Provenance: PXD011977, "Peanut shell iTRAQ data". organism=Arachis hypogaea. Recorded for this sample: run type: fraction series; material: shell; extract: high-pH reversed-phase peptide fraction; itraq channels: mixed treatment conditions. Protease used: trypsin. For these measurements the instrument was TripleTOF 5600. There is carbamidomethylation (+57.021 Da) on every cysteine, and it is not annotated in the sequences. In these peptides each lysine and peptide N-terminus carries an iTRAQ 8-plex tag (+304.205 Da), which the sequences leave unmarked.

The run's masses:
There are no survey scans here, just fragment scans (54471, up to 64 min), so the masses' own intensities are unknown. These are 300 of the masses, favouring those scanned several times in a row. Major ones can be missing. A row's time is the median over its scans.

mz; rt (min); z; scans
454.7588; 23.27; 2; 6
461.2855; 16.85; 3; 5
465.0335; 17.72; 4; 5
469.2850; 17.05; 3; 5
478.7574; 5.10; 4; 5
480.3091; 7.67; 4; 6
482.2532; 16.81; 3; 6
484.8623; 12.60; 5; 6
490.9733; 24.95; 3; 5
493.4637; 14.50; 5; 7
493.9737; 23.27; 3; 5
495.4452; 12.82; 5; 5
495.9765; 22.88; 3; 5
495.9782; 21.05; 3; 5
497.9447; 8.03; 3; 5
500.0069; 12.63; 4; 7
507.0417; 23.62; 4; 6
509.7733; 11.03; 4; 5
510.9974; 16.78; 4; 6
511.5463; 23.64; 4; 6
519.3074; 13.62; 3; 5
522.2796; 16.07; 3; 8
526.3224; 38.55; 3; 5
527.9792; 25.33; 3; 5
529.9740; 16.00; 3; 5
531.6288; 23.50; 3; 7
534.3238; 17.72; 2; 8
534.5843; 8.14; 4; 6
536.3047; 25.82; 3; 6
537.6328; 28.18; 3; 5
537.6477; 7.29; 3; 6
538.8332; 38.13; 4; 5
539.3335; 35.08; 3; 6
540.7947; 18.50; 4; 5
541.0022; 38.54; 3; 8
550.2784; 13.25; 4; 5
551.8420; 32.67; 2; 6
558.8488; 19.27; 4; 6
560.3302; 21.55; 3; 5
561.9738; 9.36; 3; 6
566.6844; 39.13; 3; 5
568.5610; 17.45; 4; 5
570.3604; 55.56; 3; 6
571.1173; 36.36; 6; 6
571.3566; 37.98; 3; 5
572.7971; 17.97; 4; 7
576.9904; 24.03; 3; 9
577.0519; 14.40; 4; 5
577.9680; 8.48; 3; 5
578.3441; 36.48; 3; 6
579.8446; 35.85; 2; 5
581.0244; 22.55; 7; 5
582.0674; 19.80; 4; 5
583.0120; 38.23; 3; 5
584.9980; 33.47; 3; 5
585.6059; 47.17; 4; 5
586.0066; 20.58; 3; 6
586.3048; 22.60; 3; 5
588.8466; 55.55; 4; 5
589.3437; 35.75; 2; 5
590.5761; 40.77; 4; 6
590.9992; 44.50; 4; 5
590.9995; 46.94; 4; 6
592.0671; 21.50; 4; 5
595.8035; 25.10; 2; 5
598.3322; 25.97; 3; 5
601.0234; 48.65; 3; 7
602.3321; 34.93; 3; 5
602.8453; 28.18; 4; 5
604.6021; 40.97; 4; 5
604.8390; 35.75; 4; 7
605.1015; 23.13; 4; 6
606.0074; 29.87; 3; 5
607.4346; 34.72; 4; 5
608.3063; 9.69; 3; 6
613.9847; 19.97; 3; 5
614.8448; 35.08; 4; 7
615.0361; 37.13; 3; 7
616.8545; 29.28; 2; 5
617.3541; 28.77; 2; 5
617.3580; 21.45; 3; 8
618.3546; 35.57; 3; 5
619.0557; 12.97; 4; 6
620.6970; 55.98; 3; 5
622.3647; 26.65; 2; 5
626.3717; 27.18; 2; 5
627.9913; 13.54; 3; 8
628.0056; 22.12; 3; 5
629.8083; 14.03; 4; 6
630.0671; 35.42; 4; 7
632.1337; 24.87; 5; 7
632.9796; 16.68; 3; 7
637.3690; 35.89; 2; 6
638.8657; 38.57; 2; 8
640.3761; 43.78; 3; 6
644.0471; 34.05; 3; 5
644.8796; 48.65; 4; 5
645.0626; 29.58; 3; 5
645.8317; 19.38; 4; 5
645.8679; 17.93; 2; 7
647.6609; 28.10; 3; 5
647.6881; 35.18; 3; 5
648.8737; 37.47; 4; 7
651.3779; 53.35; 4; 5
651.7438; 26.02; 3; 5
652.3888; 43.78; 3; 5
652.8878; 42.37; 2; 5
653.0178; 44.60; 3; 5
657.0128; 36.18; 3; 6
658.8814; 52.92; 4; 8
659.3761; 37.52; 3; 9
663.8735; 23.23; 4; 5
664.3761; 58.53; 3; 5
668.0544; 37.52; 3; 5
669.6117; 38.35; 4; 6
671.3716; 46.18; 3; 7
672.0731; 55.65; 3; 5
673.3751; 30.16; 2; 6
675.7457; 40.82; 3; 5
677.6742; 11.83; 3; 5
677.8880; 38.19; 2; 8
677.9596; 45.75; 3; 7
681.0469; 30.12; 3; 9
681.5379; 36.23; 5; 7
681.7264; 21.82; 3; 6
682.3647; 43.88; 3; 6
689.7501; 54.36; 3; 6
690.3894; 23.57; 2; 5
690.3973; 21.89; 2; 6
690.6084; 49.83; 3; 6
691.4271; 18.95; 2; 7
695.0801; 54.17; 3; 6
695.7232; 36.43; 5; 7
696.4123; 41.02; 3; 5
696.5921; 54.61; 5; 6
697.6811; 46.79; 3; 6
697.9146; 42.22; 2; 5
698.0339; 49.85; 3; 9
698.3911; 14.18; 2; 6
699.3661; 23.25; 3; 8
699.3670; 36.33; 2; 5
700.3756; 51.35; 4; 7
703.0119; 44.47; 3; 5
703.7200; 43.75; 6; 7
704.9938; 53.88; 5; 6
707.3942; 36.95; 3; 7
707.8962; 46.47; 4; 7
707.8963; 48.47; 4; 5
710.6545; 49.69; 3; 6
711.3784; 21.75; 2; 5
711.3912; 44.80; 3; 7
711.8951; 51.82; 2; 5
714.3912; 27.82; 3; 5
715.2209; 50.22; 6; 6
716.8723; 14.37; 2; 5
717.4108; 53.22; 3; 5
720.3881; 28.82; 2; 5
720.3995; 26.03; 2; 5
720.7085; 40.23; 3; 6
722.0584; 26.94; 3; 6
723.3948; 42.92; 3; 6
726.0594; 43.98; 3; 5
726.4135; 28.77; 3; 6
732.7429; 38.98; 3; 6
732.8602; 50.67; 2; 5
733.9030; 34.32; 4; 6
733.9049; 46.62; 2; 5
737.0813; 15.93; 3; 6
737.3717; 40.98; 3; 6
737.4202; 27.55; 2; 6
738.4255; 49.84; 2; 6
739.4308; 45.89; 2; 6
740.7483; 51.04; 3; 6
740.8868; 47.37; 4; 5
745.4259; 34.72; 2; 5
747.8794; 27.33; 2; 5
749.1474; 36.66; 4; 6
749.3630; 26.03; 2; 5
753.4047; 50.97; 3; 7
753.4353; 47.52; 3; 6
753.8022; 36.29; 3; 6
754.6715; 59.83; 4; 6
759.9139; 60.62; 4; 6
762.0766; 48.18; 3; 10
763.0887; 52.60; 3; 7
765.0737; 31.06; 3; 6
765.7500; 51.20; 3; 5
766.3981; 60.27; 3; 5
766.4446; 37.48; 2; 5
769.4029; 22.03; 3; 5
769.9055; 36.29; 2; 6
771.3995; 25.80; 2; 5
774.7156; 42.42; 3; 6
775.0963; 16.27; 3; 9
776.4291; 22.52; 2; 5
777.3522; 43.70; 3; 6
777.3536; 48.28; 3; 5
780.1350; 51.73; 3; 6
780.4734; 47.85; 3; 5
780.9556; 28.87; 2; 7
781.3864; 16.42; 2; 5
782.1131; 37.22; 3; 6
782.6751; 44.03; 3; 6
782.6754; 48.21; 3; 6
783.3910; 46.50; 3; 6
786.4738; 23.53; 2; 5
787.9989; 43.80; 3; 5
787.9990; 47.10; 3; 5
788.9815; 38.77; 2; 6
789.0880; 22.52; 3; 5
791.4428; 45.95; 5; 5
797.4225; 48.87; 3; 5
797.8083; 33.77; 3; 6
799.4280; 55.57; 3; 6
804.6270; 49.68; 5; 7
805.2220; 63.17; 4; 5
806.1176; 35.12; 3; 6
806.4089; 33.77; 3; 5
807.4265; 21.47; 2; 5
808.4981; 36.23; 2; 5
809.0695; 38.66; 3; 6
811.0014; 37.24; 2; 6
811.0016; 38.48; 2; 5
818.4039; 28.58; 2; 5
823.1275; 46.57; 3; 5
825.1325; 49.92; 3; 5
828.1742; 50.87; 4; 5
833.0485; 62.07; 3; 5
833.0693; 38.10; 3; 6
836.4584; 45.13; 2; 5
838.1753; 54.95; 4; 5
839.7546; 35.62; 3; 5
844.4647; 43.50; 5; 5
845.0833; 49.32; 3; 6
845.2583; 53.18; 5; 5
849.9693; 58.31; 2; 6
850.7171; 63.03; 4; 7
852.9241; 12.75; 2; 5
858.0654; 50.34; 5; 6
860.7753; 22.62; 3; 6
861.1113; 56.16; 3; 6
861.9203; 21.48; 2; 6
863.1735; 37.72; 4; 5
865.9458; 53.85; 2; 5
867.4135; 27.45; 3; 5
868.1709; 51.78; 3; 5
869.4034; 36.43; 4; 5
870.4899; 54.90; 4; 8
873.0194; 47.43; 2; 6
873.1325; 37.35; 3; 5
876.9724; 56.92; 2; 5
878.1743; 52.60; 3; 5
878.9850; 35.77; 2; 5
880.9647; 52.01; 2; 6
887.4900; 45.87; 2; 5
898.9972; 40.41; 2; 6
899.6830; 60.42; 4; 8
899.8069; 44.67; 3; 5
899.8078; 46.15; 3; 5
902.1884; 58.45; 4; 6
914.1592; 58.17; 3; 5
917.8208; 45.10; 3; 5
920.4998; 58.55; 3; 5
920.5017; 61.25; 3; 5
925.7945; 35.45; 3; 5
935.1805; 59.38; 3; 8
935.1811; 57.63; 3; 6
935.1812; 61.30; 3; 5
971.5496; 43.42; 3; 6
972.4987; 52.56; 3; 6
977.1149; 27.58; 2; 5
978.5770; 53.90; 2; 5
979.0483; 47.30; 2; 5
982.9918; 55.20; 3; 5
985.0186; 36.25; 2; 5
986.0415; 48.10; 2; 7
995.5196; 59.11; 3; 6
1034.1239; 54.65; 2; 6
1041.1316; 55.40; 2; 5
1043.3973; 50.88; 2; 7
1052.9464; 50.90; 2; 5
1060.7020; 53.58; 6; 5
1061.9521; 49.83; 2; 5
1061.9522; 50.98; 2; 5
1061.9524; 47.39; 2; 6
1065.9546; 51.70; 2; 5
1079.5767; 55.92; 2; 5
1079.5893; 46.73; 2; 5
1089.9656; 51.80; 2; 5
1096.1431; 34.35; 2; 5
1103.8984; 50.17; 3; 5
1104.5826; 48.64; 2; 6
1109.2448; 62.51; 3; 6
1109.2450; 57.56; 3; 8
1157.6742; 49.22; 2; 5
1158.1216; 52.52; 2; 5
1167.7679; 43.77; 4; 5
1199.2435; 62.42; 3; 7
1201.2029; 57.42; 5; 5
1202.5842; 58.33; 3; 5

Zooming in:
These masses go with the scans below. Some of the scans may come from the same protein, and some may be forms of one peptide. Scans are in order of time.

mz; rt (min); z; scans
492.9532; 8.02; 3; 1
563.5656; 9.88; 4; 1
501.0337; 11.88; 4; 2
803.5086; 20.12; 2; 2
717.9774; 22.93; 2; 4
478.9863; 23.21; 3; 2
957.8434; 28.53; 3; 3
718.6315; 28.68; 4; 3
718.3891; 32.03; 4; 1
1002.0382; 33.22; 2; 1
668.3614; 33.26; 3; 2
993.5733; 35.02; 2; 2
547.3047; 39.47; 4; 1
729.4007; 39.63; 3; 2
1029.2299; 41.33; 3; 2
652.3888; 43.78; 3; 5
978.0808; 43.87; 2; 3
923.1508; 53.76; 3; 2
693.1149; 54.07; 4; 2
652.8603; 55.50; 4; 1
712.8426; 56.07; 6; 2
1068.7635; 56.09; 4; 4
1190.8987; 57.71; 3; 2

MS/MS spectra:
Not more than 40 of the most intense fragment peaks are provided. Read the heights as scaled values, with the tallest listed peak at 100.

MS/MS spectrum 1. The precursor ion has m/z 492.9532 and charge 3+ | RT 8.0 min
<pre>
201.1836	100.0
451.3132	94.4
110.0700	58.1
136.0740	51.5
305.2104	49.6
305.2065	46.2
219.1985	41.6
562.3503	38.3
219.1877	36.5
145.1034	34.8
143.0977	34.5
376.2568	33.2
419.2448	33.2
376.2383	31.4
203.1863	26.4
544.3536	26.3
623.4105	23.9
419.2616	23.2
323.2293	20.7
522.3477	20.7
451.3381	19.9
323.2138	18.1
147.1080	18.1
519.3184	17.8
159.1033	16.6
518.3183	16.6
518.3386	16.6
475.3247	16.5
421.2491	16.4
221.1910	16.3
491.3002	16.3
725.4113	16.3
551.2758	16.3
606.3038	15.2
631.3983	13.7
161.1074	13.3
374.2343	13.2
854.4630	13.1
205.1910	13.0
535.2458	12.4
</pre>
Assigned peaks:
451.31 y1 +K
522.35 y2 +A
623.41 y3 +T
376.26 b1 +A
475.32 b2 +V
562.35 b3 +S
725.41 b4 +Y
854.46 b5 +E
136.07 immonium Y
First choice: AVSYETAK
Reliability: 99%
From: Ras-related protein (Ahy_B04g073448, A0A444ZQR0)

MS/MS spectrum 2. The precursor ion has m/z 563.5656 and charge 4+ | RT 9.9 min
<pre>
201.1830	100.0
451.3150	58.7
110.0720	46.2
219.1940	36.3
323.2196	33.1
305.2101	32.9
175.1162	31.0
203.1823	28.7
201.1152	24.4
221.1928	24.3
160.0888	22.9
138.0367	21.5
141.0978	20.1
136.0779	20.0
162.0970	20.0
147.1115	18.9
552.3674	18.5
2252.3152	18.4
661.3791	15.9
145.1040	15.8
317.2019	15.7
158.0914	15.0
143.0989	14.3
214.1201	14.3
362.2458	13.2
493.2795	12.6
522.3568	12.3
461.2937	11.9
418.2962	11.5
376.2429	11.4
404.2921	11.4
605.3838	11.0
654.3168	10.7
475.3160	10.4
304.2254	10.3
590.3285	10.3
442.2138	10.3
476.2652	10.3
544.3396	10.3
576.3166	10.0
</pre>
Assigned peaks: none made
First choice: no peptide assigned

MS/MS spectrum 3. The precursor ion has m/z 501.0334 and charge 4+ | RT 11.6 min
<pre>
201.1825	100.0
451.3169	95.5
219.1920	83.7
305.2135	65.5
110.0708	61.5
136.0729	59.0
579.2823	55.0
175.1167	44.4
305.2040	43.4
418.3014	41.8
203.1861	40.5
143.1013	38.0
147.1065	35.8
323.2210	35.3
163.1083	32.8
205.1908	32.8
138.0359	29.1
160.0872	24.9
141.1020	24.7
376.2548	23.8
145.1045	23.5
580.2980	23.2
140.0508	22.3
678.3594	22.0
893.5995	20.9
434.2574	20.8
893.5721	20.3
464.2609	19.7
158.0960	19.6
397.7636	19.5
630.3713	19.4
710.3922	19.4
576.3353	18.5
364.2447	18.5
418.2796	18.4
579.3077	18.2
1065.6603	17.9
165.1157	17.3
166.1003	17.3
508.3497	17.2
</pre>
Assigned peaks:
175.12 y1 +R
464.26 y4 +AAF
579.28 y5 +N(deam)
678.36 y6 +V
397.76 b2 2+ +KG
893.60 b3 +V
1065.66 b5 +TA
First choice: KGVTAEEVN(deam)AAFR
Reliability: 75%
From: Glyceraldehyde-3-phosphate dehydrogenase (Ahy_A07g034900, A0A445CD15), if the peptide is right

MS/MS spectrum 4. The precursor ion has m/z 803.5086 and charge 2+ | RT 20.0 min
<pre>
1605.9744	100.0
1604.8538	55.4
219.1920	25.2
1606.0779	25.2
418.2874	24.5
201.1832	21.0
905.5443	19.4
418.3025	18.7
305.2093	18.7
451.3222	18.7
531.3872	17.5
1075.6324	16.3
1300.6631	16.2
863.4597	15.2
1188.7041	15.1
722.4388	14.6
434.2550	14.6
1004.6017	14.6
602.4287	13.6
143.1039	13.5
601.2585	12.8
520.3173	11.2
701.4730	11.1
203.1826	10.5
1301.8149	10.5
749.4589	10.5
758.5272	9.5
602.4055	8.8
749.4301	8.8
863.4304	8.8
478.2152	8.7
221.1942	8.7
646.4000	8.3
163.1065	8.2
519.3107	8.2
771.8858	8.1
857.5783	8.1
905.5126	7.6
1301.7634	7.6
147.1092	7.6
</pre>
Assigned peaks:
451.32 y1 +K
749.46 y5
905.54 y7 +GV
1004.60 y8 +V
1075.63 y9 +A
1188.70 y10 +I
418.30 b1 +L
531.39 b2 +I
602.43 b3 +A
701.47 b4 +V
758.53 b5 +G
857.58 b6 +V
First choice: LIAVGVGGPSK
Reliability: 99%
From: Thioredoxin domain-containing protein (Ahy_B01g053169, A0A445AR79)

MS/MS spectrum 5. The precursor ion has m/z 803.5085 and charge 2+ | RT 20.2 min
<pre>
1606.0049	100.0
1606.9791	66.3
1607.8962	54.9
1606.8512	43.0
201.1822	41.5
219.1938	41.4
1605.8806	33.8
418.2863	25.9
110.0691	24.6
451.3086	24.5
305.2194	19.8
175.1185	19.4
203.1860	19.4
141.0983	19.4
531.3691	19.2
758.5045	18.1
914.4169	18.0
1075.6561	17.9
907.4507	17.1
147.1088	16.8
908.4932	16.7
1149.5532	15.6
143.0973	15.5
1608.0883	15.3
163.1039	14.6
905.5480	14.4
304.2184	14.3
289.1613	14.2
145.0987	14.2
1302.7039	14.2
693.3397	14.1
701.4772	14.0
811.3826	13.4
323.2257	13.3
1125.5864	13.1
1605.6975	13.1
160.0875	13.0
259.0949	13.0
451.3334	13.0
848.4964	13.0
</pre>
Same precursor as scan 4 and at about the same time. Shared peaks include scan 4's b4, y7 and y9.
Assigned peaks:
905.55 y7
1075.66 y9 +AV
701.48 b4
758.50 b5 +G
1606.00 p
First choice: LIAVGVGGPSK
Reliability: 90%
From: Thioredoxin domain-containing protein (Ahy_B01g053169, A0A445AR79)

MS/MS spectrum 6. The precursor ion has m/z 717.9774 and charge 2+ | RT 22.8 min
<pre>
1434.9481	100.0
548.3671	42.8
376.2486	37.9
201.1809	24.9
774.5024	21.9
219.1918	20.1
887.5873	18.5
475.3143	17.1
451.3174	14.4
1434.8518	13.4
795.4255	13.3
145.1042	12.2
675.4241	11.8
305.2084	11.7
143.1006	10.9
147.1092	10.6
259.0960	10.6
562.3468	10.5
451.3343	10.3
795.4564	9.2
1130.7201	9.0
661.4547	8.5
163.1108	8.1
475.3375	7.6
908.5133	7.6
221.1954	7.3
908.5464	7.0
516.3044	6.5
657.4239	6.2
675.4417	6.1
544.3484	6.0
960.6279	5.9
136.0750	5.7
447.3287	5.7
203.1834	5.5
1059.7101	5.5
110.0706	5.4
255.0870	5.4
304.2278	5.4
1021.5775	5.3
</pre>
Assigned peaks:
451.32 y1 +K
548.37 y2 +P
661.45 y3 +L
960.63 y6 +SLV
1059.71 y7 +V
376.25 b1 +A
475.31 b2 +V
562.35 b3 +S
675.44 b4 +L
774.50 b5 +V
887.59 b6 +L
544.35 b3-H2O
657.42 b4-H2O
447.33 a2
1434.95 p
First choice: AVSLVLPK
Reliability: 99%
From: Glyceraldehyde-3-phosphate dehydrogenase (Ahy_A07g034900, A0A445CD15)

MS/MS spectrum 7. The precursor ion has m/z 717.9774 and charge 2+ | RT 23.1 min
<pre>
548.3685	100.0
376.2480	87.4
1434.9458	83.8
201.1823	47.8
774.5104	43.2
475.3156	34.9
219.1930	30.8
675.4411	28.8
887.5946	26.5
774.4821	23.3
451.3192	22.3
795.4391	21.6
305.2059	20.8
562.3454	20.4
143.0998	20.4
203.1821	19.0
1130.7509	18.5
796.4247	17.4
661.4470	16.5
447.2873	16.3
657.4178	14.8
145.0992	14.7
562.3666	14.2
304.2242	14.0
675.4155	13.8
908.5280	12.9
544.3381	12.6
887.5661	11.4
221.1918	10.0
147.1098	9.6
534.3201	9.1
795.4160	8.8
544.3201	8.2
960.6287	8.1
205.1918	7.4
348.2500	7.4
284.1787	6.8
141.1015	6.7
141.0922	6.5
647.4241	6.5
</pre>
The same precursor as scan 6 and at about the same time. Shared peaks include scan 6's b3, b4, b5, b6, y1, y2, y3 and y6.
Assigned peaks:
451.32 y1 +K
548.37 y2 +P
661.45 y3 +L
960.63 y6 +SLV
376.25 b1 +A
475.32 b2 +V
562.35 b3 +S
675.44 b4 +L
774.51 b5 +V
887.59 b6 +L
544.34 b3-H2O
657.42 b4-H2O
348.25 a1
1434.95 p
First choice: AVSLVLPK
Reliability: 99%
From: Glyceraldehyde-3-phosphate dehydrogenase (Ahy_A07g034900, A0A445CD15)

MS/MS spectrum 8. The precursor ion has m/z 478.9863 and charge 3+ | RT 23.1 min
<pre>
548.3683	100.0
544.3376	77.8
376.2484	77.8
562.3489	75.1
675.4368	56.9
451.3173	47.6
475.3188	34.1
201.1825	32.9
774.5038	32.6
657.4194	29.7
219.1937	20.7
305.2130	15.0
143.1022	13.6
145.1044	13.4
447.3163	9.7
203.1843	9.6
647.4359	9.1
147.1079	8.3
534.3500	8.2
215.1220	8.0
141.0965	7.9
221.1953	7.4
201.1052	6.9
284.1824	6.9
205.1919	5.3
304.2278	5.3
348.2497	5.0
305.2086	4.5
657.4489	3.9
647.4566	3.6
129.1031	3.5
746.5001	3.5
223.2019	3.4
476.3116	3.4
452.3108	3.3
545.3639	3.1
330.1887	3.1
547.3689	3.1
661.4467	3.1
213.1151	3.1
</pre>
Same neutral mass as scan 6, at another charge and at about the same time. Shared peaks include scan 6's b1, b2, b3, b4, b5, y1, y2 and y3.
Assigned peaks:
451.32 y1 +K
548.37 y2 +P
661.45 y3 +L
376.25 b1 +A
475.32 b2 +V
562.35 b3 +S
675.44 b4 +L
774.50 b5 +V
544.34 b3-H2O
657.42 b4-H2O
348.25 a1
447.32 a2
534.35 a3
647.44 a4
305.21 intact tag
First choice: AVSLVLPK
Reliability: 99%
From: Glyceraldehyde-3-phosphate dehydrogenase (Ahy_A07g034900, A0A445CD15)

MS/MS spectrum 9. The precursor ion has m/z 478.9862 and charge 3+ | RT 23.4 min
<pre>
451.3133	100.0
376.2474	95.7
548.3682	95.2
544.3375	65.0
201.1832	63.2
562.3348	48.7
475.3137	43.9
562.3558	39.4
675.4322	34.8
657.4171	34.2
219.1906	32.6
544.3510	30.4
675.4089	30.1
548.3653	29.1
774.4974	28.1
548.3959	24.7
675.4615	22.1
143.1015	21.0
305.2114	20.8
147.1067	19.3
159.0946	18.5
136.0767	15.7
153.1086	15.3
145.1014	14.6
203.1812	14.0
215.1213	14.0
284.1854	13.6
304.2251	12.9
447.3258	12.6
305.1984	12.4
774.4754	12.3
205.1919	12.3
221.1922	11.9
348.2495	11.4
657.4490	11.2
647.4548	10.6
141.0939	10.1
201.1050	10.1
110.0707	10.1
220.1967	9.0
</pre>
Same precursor as scan 8 and at about the same time. The peaks in common include that scan's b1, b2, b3, b4, b5, y1 and y2.
Assigned peaks:
451.31 y1 +K
548.37 y2 +P
376.25 b1 +A
475.31 b2 +V
562.36 b3 +S
675.43 b4 +L
774.50 b5 +V
544.34 b3-H2O
657.42 b4-H2O
348.25 a1
447.33 a2
305.21 intact tag
First choice: AVSLVLPK
Reliability: 99%
From: Glyceraldehyde-3-phosphate dehydrogenase (Ahy_A07g034900, A0A445CD15)

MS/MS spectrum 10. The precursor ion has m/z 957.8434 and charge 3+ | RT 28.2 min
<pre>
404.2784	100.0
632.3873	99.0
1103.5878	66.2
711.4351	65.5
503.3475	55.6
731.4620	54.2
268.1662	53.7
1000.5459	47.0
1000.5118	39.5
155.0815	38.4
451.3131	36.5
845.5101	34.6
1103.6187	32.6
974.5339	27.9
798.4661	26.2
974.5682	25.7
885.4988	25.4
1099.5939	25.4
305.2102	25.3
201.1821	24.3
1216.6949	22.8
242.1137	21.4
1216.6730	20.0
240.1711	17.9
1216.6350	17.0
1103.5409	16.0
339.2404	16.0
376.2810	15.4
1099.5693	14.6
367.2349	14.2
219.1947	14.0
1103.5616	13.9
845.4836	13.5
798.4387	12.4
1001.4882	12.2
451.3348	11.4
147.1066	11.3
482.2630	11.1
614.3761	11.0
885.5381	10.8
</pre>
Assigned peaks:
451.31 y1 +K
614.38 y2 +Y
711.44 y3 +P
798.47 y4 +S
885.50 y5 +S
1000.51 y6 +N(deam)
1099.59 y7 +V
404.28 b1 +V
503.35 b2 +V
632.39 b3 +E
731.46 b4 +V
845.51 b5 +N
974.53 b6 +E
1103.59 b7 +E
1216.67 b8 +L
376.28 a1
155.08 PG internal
242.11 SPG internal
268.17 PGL internal
367.23 PGLV internal
482.26 PGLVN(deam) internal
305.21 intact tag
First choice: VVEVNEELNSSPGLVN(deam)SSPYK via the M+1 peak
Reliability: 50%
Competing matches: VVEVNEELN(deam)SSPGLVN(deam)SSPYK (prob. 35%)
From: Glycine cleavage system H protein (Ahy_A04g020187, A0A445DHE6)

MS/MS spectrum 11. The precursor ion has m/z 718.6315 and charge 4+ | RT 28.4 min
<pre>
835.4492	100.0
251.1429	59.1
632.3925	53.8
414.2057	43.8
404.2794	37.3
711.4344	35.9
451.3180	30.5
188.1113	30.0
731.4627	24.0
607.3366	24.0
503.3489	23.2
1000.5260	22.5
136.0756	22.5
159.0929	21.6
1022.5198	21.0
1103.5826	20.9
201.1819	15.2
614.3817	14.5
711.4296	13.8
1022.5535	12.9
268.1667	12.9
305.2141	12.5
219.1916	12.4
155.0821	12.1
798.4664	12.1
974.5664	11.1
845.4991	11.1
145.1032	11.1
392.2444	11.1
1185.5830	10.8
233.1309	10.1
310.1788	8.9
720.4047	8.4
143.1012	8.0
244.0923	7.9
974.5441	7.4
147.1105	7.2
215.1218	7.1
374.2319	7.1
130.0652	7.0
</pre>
Assigned peaks:
451.32 y1 +K
614.38 y2 +Y
711.43 y3 +P
798.47 y4 +S
1000.53 y6 +N(deam)S
404.28 b1 +V
503.35 b2 +V
632.39 b3 +E
731.46 b4 +V
845.50 b5 +N
974.54 b6 +E
1103.58 b7 +E
268.17 PGL internal
136.08 immonium Y
305.21 intact tag
First choice: VVEVNEELN(deam)SSPGLVN(deam)SSPYK
Reliability: 65%
Competing matches: VVEVNEELNSSPGLVN(deam)SSPYK via the M+1 peak (prob. 20%)
From: Glycine cleavage system H protein (Ahy_A04g020187, A0A445DHE6)

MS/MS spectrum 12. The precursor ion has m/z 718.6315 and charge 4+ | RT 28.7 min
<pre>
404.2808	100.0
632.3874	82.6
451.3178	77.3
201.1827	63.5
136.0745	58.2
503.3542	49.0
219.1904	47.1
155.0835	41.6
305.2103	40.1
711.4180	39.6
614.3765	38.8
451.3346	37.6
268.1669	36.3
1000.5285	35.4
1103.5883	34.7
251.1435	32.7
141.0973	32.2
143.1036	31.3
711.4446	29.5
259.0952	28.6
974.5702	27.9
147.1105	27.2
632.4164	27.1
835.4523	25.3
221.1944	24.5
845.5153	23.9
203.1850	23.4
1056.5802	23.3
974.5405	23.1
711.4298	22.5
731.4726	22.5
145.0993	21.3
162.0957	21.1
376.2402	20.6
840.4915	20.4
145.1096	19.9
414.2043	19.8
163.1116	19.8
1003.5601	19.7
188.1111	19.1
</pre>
Assigned peaks:
451.32 y1 +K
614.38 y2 +Y
711.43 y3 +P
1000.53 y6 +N(deam)SS
404.28 b1 +V
503.35 b2 +V
632.39 b3 +E
731.47 b4 +V
845.52 b5 +N
974.54 b6 +E
1103.59 b7 +E
268.17 PGL internal
136.07 immonium Y
305.21 intact tag
First choice: VVEVNEELN(deam)SSPGLVN(deam)SSPYK
Reliability: 70%
Competing matches: VVEVNEELNSSPGLVN(deam)SSPYK via the M+1 peak (prob. 20%)
From: Glycine cleavage system H protein (Ahy_A04g020187, A0A445DHE6)

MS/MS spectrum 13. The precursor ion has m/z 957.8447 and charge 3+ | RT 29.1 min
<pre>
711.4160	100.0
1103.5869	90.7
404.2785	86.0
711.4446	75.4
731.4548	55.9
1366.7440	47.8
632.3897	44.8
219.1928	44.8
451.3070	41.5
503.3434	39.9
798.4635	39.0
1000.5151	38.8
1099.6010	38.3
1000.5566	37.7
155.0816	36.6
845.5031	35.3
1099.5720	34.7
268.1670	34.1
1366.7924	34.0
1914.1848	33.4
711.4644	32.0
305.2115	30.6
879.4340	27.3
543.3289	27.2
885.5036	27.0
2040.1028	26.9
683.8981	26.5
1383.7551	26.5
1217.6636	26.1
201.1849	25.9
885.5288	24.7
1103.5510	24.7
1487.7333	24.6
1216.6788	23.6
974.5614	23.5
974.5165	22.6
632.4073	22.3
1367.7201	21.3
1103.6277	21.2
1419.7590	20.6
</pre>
Assigned peaks:
711.44 y3 +PYK
798.46 y4 +S
885.50 y5 +S
1000.52 y6 +N(deam)
1099.60 y7 +V
1366.74 y10 +PGL
404.28 b1 +V
503.34 b2 +V
632.39 b3 +E
731.45 b4 +V
845.50 b5 +N
974.56 b6 +E
1103.59 b7 +E
1216.68 b8 +L
1487.73 b11-NH3
155.08 PG internal
268.17 PGL internal
305.21 intact tag
First choice: VVEVNEELNSSPGLVN(deam)SSPYK via the M+1 peak
Reliability: 55%
Competing matches: VVEVNEELN(deam)SSPGLVN(deam)SSPYK (prob. 30%)
From: Glycine cleavage system H protein (Ahy_A04g020187, A0A445DHE6)

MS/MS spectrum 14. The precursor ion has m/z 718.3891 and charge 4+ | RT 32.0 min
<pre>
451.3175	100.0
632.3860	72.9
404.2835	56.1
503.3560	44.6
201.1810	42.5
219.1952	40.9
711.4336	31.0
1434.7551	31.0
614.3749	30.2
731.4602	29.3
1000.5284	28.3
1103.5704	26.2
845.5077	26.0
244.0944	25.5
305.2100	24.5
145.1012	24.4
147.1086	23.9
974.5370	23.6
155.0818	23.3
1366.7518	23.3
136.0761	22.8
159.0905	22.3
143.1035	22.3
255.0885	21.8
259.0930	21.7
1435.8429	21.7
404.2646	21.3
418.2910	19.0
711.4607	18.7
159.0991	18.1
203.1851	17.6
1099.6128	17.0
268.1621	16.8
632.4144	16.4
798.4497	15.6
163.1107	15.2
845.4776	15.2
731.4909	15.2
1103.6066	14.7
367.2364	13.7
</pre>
Assigned peaks:
451.32 y1 +K
614.37 y2 +Y
711.43 y3 +P
1000.53 y6 +N(deam)SS
1099.61 y7 +V
1366.75 y10 +PGL
404.28 b1 +V
503.36 b2 +V
632.39 b3 +E
731.46 b4 +V
845.51 b5 +N
974.54 b6 +E
1103.61 b7 +E
155.08 PG internal
244.09 NE internal
259.09 EE internal
367.24 PGLV internal
136.08 immonium Y
305.21 intact tag
First choice: VVEVNEELNSSPGLVN(deam)SSPYK
Reliability: 95%
From: Glycine cleavage system H protein (Ahy_A04g020187, A0A445DHE6)

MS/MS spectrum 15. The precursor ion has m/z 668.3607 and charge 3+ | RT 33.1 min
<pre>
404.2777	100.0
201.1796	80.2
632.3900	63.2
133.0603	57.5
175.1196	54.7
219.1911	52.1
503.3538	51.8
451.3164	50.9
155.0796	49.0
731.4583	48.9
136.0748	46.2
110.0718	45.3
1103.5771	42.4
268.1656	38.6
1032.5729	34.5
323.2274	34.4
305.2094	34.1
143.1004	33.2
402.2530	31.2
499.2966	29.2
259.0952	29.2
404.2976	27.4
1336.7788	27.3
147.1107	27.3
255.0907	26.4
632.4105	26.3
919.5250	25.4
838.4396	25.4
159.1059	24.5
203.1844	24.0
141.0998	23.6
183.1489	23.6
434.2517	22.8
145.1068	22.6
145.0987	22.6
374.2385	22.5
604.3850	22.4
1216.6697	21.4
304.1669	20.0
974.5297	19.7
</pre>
Relative to scan 14, the neutral mass is about 867.47 Da lighter. Recurring here: that scan's b1, b2, b3, b4 and b6. Moved by the same mass: that scan's y6 to 133.06 (y1 here), y10 to 499.30 (y5 here).
Assigned peaks:
133.06 y1 +N
499.30 y5
404.28 b1 +V
503.35 b2 +V
632.39 b3 +E
731.46 b4 +V
974.53 b6 +NE
1103.58 b7 +E
1216.67 b8 +L
268.17 PGL internal
305.21 intact tag
First choice: VVEVNEELNSSPGLVN
Reliability: 99%
From: Glycine cleavage system H protein (Ahy_A04g020187, A0A445DHE6)

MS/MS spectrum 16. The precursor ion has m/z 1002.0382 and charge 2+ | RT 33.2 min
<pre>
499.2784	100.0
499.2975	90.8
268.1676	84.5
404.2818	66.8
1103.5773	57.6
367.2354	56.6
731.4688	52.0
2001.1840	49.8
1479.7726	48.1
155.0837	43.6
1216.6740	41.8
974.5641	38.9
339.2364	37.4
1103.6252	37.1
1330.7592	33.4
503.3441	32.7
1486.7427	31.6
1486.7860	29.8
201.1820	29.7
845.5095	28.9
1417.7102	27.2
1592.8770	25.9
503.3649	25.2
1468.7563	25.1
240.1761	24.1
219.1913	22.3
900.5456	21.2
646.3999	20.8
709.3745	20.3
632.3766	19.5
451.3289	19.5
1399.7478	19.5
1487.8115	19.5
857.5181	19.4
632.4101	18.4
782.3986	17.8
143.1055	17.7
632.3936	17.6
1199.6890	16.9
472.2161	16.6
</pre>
Same neutral mass as scan 15, in a different charge state and at about the same time. Recurring here: scan 15's b1, b2, b3, b4, b7 and b8.
Assigned peaks:
499.28 y5
404.28 b1 +V
503.34 b2 +V
632.39 b3 +E
731.47 b4 +V
845.51 b5 +N
974.56 b6 +E
1103.58 b7 +E
1216.67 b8 +L
1399.75 b10-H2O
1486.79 b11-H2O
268.17 PGL internal
367.24 PGLV internal
First choice: VVEVNEELNSSPGLVN
Reliability: 99%
From: Glycine cleavage system H protein (Ahy_A04g020187, A0A445DHE6)

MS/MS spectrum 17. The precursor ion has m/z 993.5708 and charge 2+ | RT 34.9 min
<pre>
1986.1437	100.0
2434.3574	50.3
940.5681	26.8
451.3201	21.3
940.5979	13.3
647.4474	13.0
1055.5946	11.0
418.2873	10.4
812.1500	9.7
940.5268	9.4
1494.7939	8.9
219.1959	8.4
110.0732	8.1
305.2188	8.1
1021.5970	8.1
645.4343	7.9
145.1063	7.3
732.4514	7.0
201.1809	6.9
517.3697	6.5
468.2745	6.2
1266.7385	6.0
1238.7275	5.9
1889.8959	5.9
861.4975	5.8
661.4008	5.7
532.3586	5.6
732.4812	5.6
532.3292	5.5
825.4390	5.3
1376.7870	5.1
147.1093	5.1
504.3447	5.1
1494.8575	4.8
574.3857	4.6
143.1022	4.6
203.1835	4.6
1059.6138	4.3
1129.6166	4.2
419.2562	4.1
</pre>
Assigned peaks:
451.32 y1 +K
647.45 y3 +PV
517.37 b2 +LV
574.39 b3 +G
732.45 b5 +SA
940.53 b7-H2O
First choice: LVGSAPEFSFPVK
Reliability: 90%
From: serine--tRNA ligase (Ahy_A05g025282, A0A445D811)

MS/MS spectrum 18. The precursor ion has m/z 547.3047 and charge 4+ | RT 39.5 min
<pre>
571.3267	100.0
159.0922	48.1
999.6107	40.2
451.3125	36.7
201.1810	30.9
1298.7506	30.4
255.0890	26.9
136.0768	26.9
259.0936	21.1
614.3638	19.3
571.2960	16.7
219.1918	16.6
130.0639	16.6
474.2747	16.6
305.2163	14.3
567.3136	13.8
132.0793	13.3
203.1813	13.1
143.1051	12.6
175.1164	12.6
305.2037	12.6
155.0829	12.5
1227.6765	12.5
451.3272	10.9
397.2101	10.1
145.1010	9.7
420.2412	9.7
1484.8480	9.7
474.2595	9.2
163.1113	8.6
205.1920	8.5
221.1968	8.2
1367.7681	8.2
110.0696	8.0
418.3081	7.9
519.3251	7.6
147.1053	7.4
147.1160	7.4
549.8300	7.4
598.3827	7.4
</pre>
Assigned peaks:
175.12 y1 +R
474.26 y4 +GLE
571.33 y5 +P
999.61 b3 +KFD
614.36 b5 2+ +VE
1298.75 b6 +A
1484.85 b7 +W
397.21 PGLE internal
159.09 immonium W
First choice: KFDVEAWMPGLER
Reliability: 99%
From: serine--tRNA ligase (Ahy_A05g025282, A0A445D811)

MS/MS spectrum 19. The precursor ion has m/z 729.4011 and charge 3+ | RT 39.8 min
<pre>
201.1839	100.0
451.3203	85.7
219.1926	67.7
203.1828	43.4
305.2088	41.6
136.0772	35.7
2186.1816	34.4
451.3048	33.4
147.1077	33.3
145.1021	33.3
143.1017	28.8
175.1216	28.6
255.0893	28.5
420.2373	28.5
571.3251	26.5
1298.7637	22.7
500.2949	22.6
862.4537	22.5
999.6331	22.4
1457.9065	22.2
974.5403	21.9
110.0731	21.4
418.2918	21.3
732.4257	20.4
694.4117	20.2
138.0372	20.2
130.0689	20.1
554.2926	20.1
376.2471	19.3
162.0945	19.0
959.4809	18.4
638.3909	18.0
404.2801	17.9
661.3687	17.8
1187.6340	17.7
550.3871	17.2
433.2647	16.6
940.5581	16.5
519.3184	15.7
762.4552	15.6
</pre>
Same neutral mass as scan 18, at another charge and at about the same time. The peaks in common include that scan's b6, y1 and y5.
Assigned peaks:
175.12 y1 +R
571.33 y5
959.48 y8 +AWM
1298.76 b6
554.29 y5-NH3
2186.18 p
First choice: KFDVEAWMPGLER
Reliability: 90%
From: serine--tRNA ligase (Ahy_A05g025282, A0A445D811)

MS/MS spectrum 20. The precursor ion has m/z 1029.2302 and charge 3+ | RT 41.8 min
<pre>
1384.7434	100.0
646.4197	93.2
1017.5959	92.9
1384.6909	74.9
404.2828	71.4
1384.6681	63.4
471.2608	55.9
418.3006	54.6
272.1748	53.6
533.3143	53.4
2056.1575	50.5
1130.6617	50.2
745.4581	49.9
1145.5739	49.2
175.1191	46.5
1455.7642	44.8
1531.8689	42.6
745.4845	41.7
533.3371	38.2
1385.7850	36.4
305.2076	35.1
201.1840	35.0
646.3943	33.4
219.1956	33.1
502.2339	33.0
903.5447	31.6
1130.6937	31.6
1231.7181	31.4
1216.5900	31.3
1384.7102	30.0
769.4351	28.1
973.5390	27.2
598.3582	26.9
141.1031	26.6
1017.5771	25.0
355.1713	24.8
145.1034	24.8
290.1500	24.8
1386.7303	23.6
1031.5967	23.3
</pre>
Assigned peaks: none made
First choice: no reliable match

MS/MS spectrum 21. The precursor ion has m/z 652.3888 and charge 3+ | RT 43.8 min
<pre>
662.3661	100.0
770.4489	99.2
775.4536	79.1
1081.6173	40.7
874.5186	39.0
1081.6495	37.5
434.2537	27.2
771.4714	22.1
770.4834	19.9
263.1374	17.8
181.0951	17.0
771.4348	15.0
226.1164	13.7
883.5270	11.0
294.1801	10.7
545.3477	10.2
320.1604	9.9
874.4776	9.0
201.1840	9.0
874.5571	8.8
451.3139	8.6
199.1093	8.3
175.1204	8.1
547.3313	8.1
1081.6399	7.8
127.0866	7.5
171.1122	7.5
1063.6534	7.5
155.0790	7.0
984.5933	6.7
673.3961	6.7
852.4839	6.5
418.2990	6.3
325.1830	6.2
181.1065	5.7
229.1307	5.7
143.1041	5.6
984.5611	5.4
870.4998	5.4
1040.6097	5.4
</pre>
Assigned peaks:
175.12 y1 +R
545.35 y5
673.40 y6 +Q
770.45 y7 +P
883.53 y8 +L
984.59 y9 +T
1081.64 y10 +P
434.25 b1 +E
547.33 b2 +L
662.37 b3 +D
775.45 b4 +L
874.52 b5 +V
229.13 y2-NH3
171.11 PT-CO internal
181.10 PT-H2O internal
199.11 PT internal
226.12 PQ internal
First choice: ELDLVPTLPQVSLAR
Reliability: 99%
From: Ferritin (Ahy_A10g049929, A0A445B886)

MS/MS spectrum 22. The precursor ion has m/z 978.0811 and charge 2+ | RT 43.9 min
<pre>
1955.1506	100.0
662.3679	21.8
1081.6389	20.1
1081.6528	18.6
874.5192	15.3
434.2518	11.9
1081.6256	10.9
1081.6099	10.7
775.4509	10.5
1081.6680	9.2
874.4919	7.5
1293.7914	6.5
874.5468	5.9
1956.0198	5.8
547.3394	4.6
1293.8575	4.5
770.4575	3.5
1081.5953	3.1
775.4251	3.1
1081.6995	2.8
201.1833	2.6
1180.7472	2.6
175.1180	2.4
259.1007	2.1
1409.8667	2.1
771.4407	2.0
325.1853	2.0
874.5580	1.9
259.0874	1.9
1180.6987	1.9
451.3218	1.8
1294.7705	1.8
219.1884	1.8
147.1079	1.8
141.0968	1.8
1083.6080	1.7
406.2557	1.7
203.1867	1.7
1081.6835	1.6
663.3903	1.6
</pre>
The same neutral mass as scan 21, in a different charge state and at about the same time. Recurring here: that scan's b1, b2, b3, b4, b5, y1, y7 and y10.
Assigned peaks:
175.12 y1 +R
770.46 y7
1081.64 y10 +PTL
1180.70 y11 +V
1293.79 y12 +L
434.25 b1 +E
547.34 b2 +L
662.37 b3 +D
775.45 b4 +L
874.52 b5 +V
406.26 a1
1955.15 p
325.19 PQV internal
First choice: ELDLVPTLPQVSLAR
Reliability: 99%
From: Ferritin (Ahy_A10g049929, A0A445B886)

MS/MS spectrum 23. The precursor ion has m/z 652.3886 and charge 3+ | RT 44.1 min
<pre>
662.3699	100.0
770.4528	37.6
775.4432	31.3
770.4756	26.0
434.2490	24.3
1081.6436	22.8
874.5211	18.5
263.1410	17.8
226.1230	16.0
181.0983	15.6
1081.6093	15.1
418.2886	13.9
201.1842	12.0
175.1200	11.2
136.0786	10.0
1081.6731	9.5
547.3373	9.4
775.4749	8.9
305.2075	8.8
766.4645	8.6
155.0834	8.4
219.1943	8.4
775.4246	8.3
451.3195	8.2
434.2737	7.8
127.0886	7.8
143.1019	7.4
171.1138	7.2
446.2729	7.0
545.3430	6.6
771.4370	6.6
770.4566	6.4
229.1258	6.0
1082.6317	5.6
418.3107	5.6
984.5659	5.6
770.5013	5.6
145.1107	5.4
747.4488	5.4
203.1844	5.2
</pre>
Same precursor as scan 21 and at about the same time. Shared peaks include that scan's b2, b3, b4, b5, y1, y5, y7 and y10.
Assigned peaks:
175.12 y1 +R
446.27 y4 +SLA
545.34 y5 +V
770.45 y7 +PQ
984.57 y9 +TL
1081.64 y10 +P
434.25 b1 +E
547.34 b2 +L
662.37 b3 +D
775.44 b4 +L
874.52 b5 +V
229.13 y2-NH3
First choice: ELDLVPTLPQVSLAR
Reliability: 99%
From: Ferritin (Ahy_A10g049929, A0A445B886)

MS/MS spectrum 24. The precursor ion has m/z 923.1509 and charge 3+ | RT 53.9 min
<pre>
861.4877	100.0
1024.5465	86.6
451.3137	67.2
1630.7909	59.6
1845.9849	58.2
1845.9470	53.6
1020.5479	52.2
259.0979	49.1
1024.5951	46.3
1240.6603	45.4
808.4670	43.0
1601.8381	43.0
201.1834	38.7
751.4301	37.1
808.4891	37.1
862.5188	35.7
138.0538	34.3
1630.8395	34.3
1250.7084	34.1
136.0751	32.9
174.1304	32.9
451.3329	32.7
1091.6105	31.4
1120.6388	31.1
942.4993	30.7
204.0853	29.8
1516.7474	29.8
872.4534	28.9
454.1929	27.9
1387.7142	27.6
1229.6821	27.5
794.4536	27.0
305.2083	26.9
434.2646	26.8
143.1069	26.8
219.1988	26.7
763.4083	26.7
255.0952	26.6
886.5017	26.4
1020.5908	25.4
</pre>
Assigned peaks:
861.49 y7
1024.55 y8 +Y
1240.66 b8
1387.71 b9 +F
1516.75 b10 +E
1630.79 b11 +N
872.45 b12 2+ +I
136.08 immonium Y
First choice: VRDETYTAFENIYPVLTEFR
Reliability: 90%
From: TATA-box-binding protein (Ahy_A08g037525, A0A445BR06)

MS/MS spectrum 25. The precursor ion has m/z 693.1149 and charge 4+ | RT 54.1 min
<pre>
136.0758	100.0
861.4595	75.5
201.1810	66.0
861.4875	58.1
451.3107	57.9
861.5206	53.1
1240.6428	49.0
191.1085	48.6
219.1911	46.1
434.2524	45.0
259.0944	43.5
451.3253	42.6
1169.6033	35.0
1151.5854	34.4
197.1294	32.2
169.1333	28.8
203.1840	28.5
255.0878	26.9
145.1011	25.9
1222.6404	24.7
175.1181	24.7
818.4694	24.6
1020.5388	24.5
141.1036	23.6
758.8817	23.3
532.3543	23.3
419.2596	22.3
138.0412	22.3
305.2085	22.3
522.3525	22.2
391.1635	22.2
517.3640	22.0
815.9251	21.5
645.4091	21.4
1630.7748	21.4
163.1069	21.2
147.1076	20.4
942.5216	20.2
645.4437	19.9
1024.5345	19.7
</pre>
Assigned peaks:
175.12 y1 +R
861.49 y7
1024.53 y8 +Y
1169.60 b7
1240.64 b8 +A
758.88 b10 2+ +FE
1630.77 b11 +N
1151.59 b7-H2O
1222.64 b8-H2O
136.08 immonium Y
305.21 intact tag
First choice: VRDETYTAFENIYPVLTEFR via the M+2 peak
Reliability: 85%
From: TATA-box-binding protein (Ahy_A08g037525, A0A445BR06)

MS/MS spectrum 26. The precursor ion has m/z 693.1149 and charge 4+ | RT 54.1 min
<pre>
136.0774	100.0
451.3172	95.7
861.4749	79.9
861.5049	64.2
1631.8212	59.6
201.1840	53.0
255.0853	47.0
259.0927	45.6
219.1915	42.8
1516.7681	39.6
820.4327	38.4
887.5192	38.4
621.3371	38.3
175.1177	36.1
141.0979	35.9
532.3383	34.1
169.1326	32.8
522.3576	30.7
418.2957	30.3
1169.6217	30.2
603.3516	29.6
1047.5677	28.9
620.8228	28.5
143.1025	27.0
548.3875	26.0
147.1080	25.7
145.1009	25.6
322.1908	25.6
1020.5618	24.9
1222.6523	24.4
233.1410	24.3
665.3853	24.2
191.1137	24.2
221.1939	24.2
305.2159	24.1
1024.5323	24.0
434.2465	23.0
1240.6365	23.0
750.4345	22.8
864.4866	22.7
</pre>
Assigned peaks:
175.12 y1 +R
322.19 y2 +F
861.47 y7
1024.53 y8 +Y
1169.62 b7
1240.64 b8 +A
620.82 b8 2+
1516.77 b10 +FE
1222.65 b8-H2O
136.08 immonium Y
First choice: VRDETYTAFENIYPVLTEFR via the M+2 peak
Reliability: 80%
From: TATA-box-binding protein (Ahy_A08g037525, A0A445BR06), if the peptide is right

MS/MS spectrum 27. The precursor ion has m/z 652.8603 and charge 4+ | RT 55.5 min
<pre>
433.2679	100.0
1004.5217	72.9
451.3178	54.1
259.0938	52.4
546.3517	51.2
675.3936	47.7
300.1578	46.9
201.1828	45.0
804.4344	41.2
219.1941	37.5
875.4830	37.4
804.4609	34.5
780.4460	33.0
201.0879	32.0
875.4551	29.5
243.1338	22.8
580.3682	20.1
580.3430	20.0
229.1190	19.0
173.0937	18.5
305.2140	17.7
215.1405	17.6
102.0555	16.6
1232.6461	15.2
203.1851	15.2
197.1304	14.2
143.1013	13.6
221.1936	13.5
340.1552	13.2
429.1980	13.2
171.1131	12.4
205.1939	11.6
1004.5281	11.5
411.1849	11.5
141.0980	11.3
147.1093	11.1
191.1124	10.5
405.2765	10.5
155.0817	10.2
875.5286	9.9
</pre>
Assigned peaks:
451.32 y1 +K
580.37 y2 +E
780.45 y4 +EA
433.27 b1 +Q
546.35 b2 +L
675.39 b3 +E
804.43 b4 +E
875.48 b5 +A
1004.52 b6 +E
1232.65 b8 +ID
875.53 y5-H2O
405.28 a1
171.11 VA internal
173.09 EA-CO internal
201.09 EA internal
215.14 LE-CO internal
229.12 ID internal
243.13 LE internal
259.09 EE internal
300.16 IDA internal
429.20 AEID internal
102.06 immonium E
305.21 intact tag
First choice: QLEEAEIDAIVAEIEAEK
Reliability: 99%
From: Proteasome subunit alpha type (Ahy_A01g003955, A0A445EUM0)

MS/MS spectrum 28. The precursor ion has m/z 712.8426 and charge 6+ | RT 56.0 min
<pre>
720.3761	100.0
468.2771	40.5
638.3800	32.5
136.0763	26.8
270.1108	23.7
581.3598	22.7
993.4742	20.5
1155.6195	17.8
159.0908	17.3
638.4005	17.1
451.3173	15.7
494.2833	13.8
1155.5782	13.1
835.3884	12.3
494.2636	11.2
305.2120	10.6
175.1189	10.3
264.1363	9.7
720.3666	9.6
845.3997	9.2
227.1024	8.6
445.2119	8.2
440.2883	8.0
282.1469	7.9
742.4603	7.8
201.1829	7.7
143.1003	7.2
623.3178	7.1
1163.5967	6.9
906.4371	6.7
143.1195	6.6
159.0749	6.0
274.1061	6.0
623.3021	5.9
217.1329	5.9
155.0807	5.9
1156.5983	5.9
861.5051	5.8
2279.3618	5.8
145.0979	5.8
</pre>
Assigned peaks:
175.12 y1 +R
494.26 y4 +TFA
623.32 y5 +E
720.37 y6 +P
835.39 y7 +D
906.44 y8 +A
993.47 y9 +S
468.28 b1 +Y
581.36 b2 +L
638.38 b3 +G
1155.58 b8
445.21 y8-NH3 2+
440.29 a1
155.08 GP internal
159.07 TG internal
227.10 EP internal
264.14 PPS-H2O internal
270.11 PGD internal
282.15 PPS internal
136.08 immonium Y
159.09 immonium W
305.21 intact tag
First choice: YLGPFSGEPPSYLTGEFPGDYGWDTAGLSADPETFAR
Reliability: 90%
From: Chlorophyll a-b binding protein, chloroplastic (Ahy_A05g021819, A0A445CYP2)

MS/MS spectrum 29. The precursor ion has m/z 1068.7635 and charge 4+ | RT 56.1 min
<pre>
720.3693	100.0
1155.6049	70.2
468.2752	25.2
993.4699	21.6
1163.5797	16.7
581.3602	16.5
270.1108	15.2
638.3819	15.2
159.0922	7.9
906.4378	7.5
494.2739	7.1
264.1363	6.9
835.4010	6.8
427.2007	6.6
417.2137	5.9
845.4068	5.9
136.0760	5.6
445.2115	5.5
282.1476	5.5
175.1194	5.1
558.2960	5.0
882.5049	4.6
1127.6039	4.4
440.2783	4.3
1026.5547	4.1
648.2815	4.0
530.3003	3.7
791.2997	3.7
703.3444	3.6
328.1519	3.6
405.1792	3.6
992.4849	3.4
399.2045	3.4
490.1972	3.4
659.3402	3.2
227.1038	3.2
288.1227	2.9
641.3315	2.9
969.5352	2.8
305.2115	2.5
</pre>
Same neutral mass as scan 28, in a different charge state and at about the same time. Shared peaks include scan 28's b2, b3, y1, y4, y6, y7, y8 and y9.
Assigned peaks:
175.12 y1 +R
494.27 y4 +TFA
720.37 y6 +PE
835.40 y7 +D
906.44 y8 +A
993.47 y9 +S
1163.58 y11 +GL
468.28 b1 +Y
581.36 b2 +L
638.38 b3 +G
882.50 b5 +PF
969.54 b6 +S
1026.55 b7 +G
1155.60 b8 +E
703.34 y6-NH3
445.21 y8-NH3 2+
440.28 a1
1127.60 a8
227.10 EP internal
264.14 PPS-H2O internal
270.11 PGD internal
282.15 PPS internal
328.15 PET internal
490.20 PGDYG internal
558.30 PPSYL internal
659.34 PPSYLT internal
136.08 immonium Y
159.09 immonium W
305.21 intact tag
First choice: YLGPFSGEPPSYLTGEFPGDYGWDTAGLSADPETFAR
Reliability: 90%
From: Chlorophyll a-b binding protein, chloroplastic (Ahy_A05g021819, A0A445CYP2)

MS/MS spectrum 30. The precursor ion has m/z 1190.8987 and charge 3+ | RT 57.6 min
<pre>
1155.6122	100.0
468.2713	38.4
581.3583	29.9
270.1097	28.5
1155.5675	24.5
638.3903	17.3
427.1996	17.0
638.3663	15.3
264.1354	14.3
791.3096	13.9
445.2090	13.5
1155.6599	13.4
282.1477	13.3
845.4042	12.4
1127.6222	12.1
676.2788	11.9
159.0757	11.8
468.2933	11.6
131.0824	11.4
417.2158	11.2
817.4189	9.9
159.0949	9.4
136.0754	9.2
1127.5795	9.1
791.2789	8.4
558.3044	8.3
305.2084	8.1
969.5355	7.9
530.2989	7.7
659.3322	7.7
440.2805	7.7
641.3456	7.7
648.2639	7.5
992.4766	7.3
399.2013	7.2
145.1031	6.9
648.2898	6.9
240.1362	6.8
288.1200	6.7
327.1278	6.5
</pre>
Compared with scan 28, this peptide measures about 701.34 Da lighter. Recurring here: scan 28's b1, b2 and b3.
Assigned peaks:
468.27 b1 +Y
581.36 b2 +L
638.39 b3 +G
969.54 b6 +PFS
1155.61 b8 +GE
440.28 a1
264.14 PPS-H2O internal
270.11 PGD internal
282.15 PPS internal
288.12 TGE internal
445.21 PPSY internal
136.08 immonium Y
First choice: YLGPFSGEPPSYLTGEFPGDYGWDTAGLSAD
Reliability: 60%
From: Chlorophyll a-b binding protein, chloroplastic (Ahy_A05g021819, A0A445CYP2), if the peptide is right

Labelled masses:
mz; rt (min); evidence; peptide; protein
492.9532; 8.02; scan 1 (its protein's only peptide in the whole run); AVSYETAK; Ras-related protein (A0A444ZQR0) (rests on one peptide)
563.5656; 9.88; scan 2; unknown; -
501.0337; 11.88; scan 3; KGVTAEEVN(deam)AAFR (uncertain); Glyceraldehyde-3-phosphate dehydrogenase (A0A445CD15), if the peptide is right
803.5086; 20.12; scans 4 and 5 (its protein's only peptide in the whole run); LIAVGVGGPSK; Thioredoxin domain-containing protein (A0A445AR79) (rests on one peptide)
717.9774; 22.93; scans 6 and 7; AVSLVLPK; Glyceraldehyde-3-phosphate dehydrogenase (A0A445CD15)
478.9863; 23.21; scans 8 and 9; AVSLVLPK; Glyceraldehyde-3-phosphate dehydrogenase (A0A445CD15)
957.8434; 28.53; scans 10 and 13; VVEVNEELNSSPGLVN(deam)SSPYK via the M+1 peak (uncertain); Glycine cleavage system H protein (A0A445DHE6)
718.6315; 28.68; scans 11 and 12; VVEVNEELN(deam)SSPGLVN(deam)SSPYK (uncertain); Glycine cleavage system H protein (A0A445DHE6)
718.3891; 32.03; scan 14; VVEVNEELNSSPGLVN(deam)SSPYK; Glycine cleavage system H protein (A0A445DHE6)
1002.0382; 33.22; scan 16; VVEVNEELNSSPGLVN; Glycine cleavage system H protein (A0A445DHE6)
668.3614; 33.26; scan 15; VVEVNEELNSSPGLVN; Glycine cleavage system H protein (A0A445DHE6)
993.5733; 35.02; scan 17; LVGSAPEFSFPVK; serine--tRNA ligase (A0A445D811)
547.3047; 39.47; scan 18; KFDVEAWMPGLER; serine--tRNA ligase (A0A445D811)
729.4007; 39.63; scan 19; KFDVEAWMPGLER; serine--tRNA ligase (A0A445D811)
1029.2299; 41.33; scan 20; unknown; -
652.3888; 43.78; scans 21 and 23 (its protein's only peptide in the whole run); ELDLVPTLPQVSLAR; Ferritin (A0A445B886) (rests on one peptide)
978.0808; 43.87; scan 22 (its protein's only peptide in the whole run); ELDLVPTLPQVSLAR; Ferritin (A0A445B886) (rests on one peptide)
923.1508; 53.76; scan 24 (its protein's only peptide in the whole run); VRDETYTAFENIYPVLTEFR; TATA-box-binding protein (A0A445BR06) (rests on one peptide)
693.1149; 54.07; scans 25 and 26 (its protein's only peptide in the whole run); VRDETYTAFENIYPVLTEFR via the M+2 peak; TATA-box-binding protein (A0A445BR06) (rests on one peptide)
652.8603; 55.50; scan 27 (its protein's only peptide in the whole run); QLEEAEIDAIVAEIEAEK; Proteasome subunit alpha type (A0A445EUM0) (rests on one peptide)
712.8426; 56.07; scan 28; YLGPFSGEPPSYLTGEFPGDYGWDTAGLSADPETFAR; Chlorophyll a-b binding protein, chloroplastic (A0A445CYP2)
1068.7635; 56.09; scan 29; YLGPFSGEPPSYLTGEFPGDYGWDTAGLSADPETFAR; Chlorophyll a-b binding protein, chloroplastic (A0A445CYP2)
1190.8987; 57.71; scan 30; YLGPFSGEPPSYLTGEFPGDYGWDTAGLSAD (uncertain); Chlorophyll a-b binding protein, chloroplastic (A0A445CYP2), if the peptide is right

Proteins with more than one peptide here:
- Scans 10, 11, 12, 13, 14, 15 and 16: 2 peptides of Glycine cleavage system H protein (Ahy_A04g020187, A0A445DHE6). These scans cover residues 100-120 of its 155 residues.
- Scans 17, 18 and 19: 2 peptides of serine--tRNA ligase (Ahy_A05g025282, A0A445D811). These scans cover residues 210-222 and 418-430 of its 523 residues.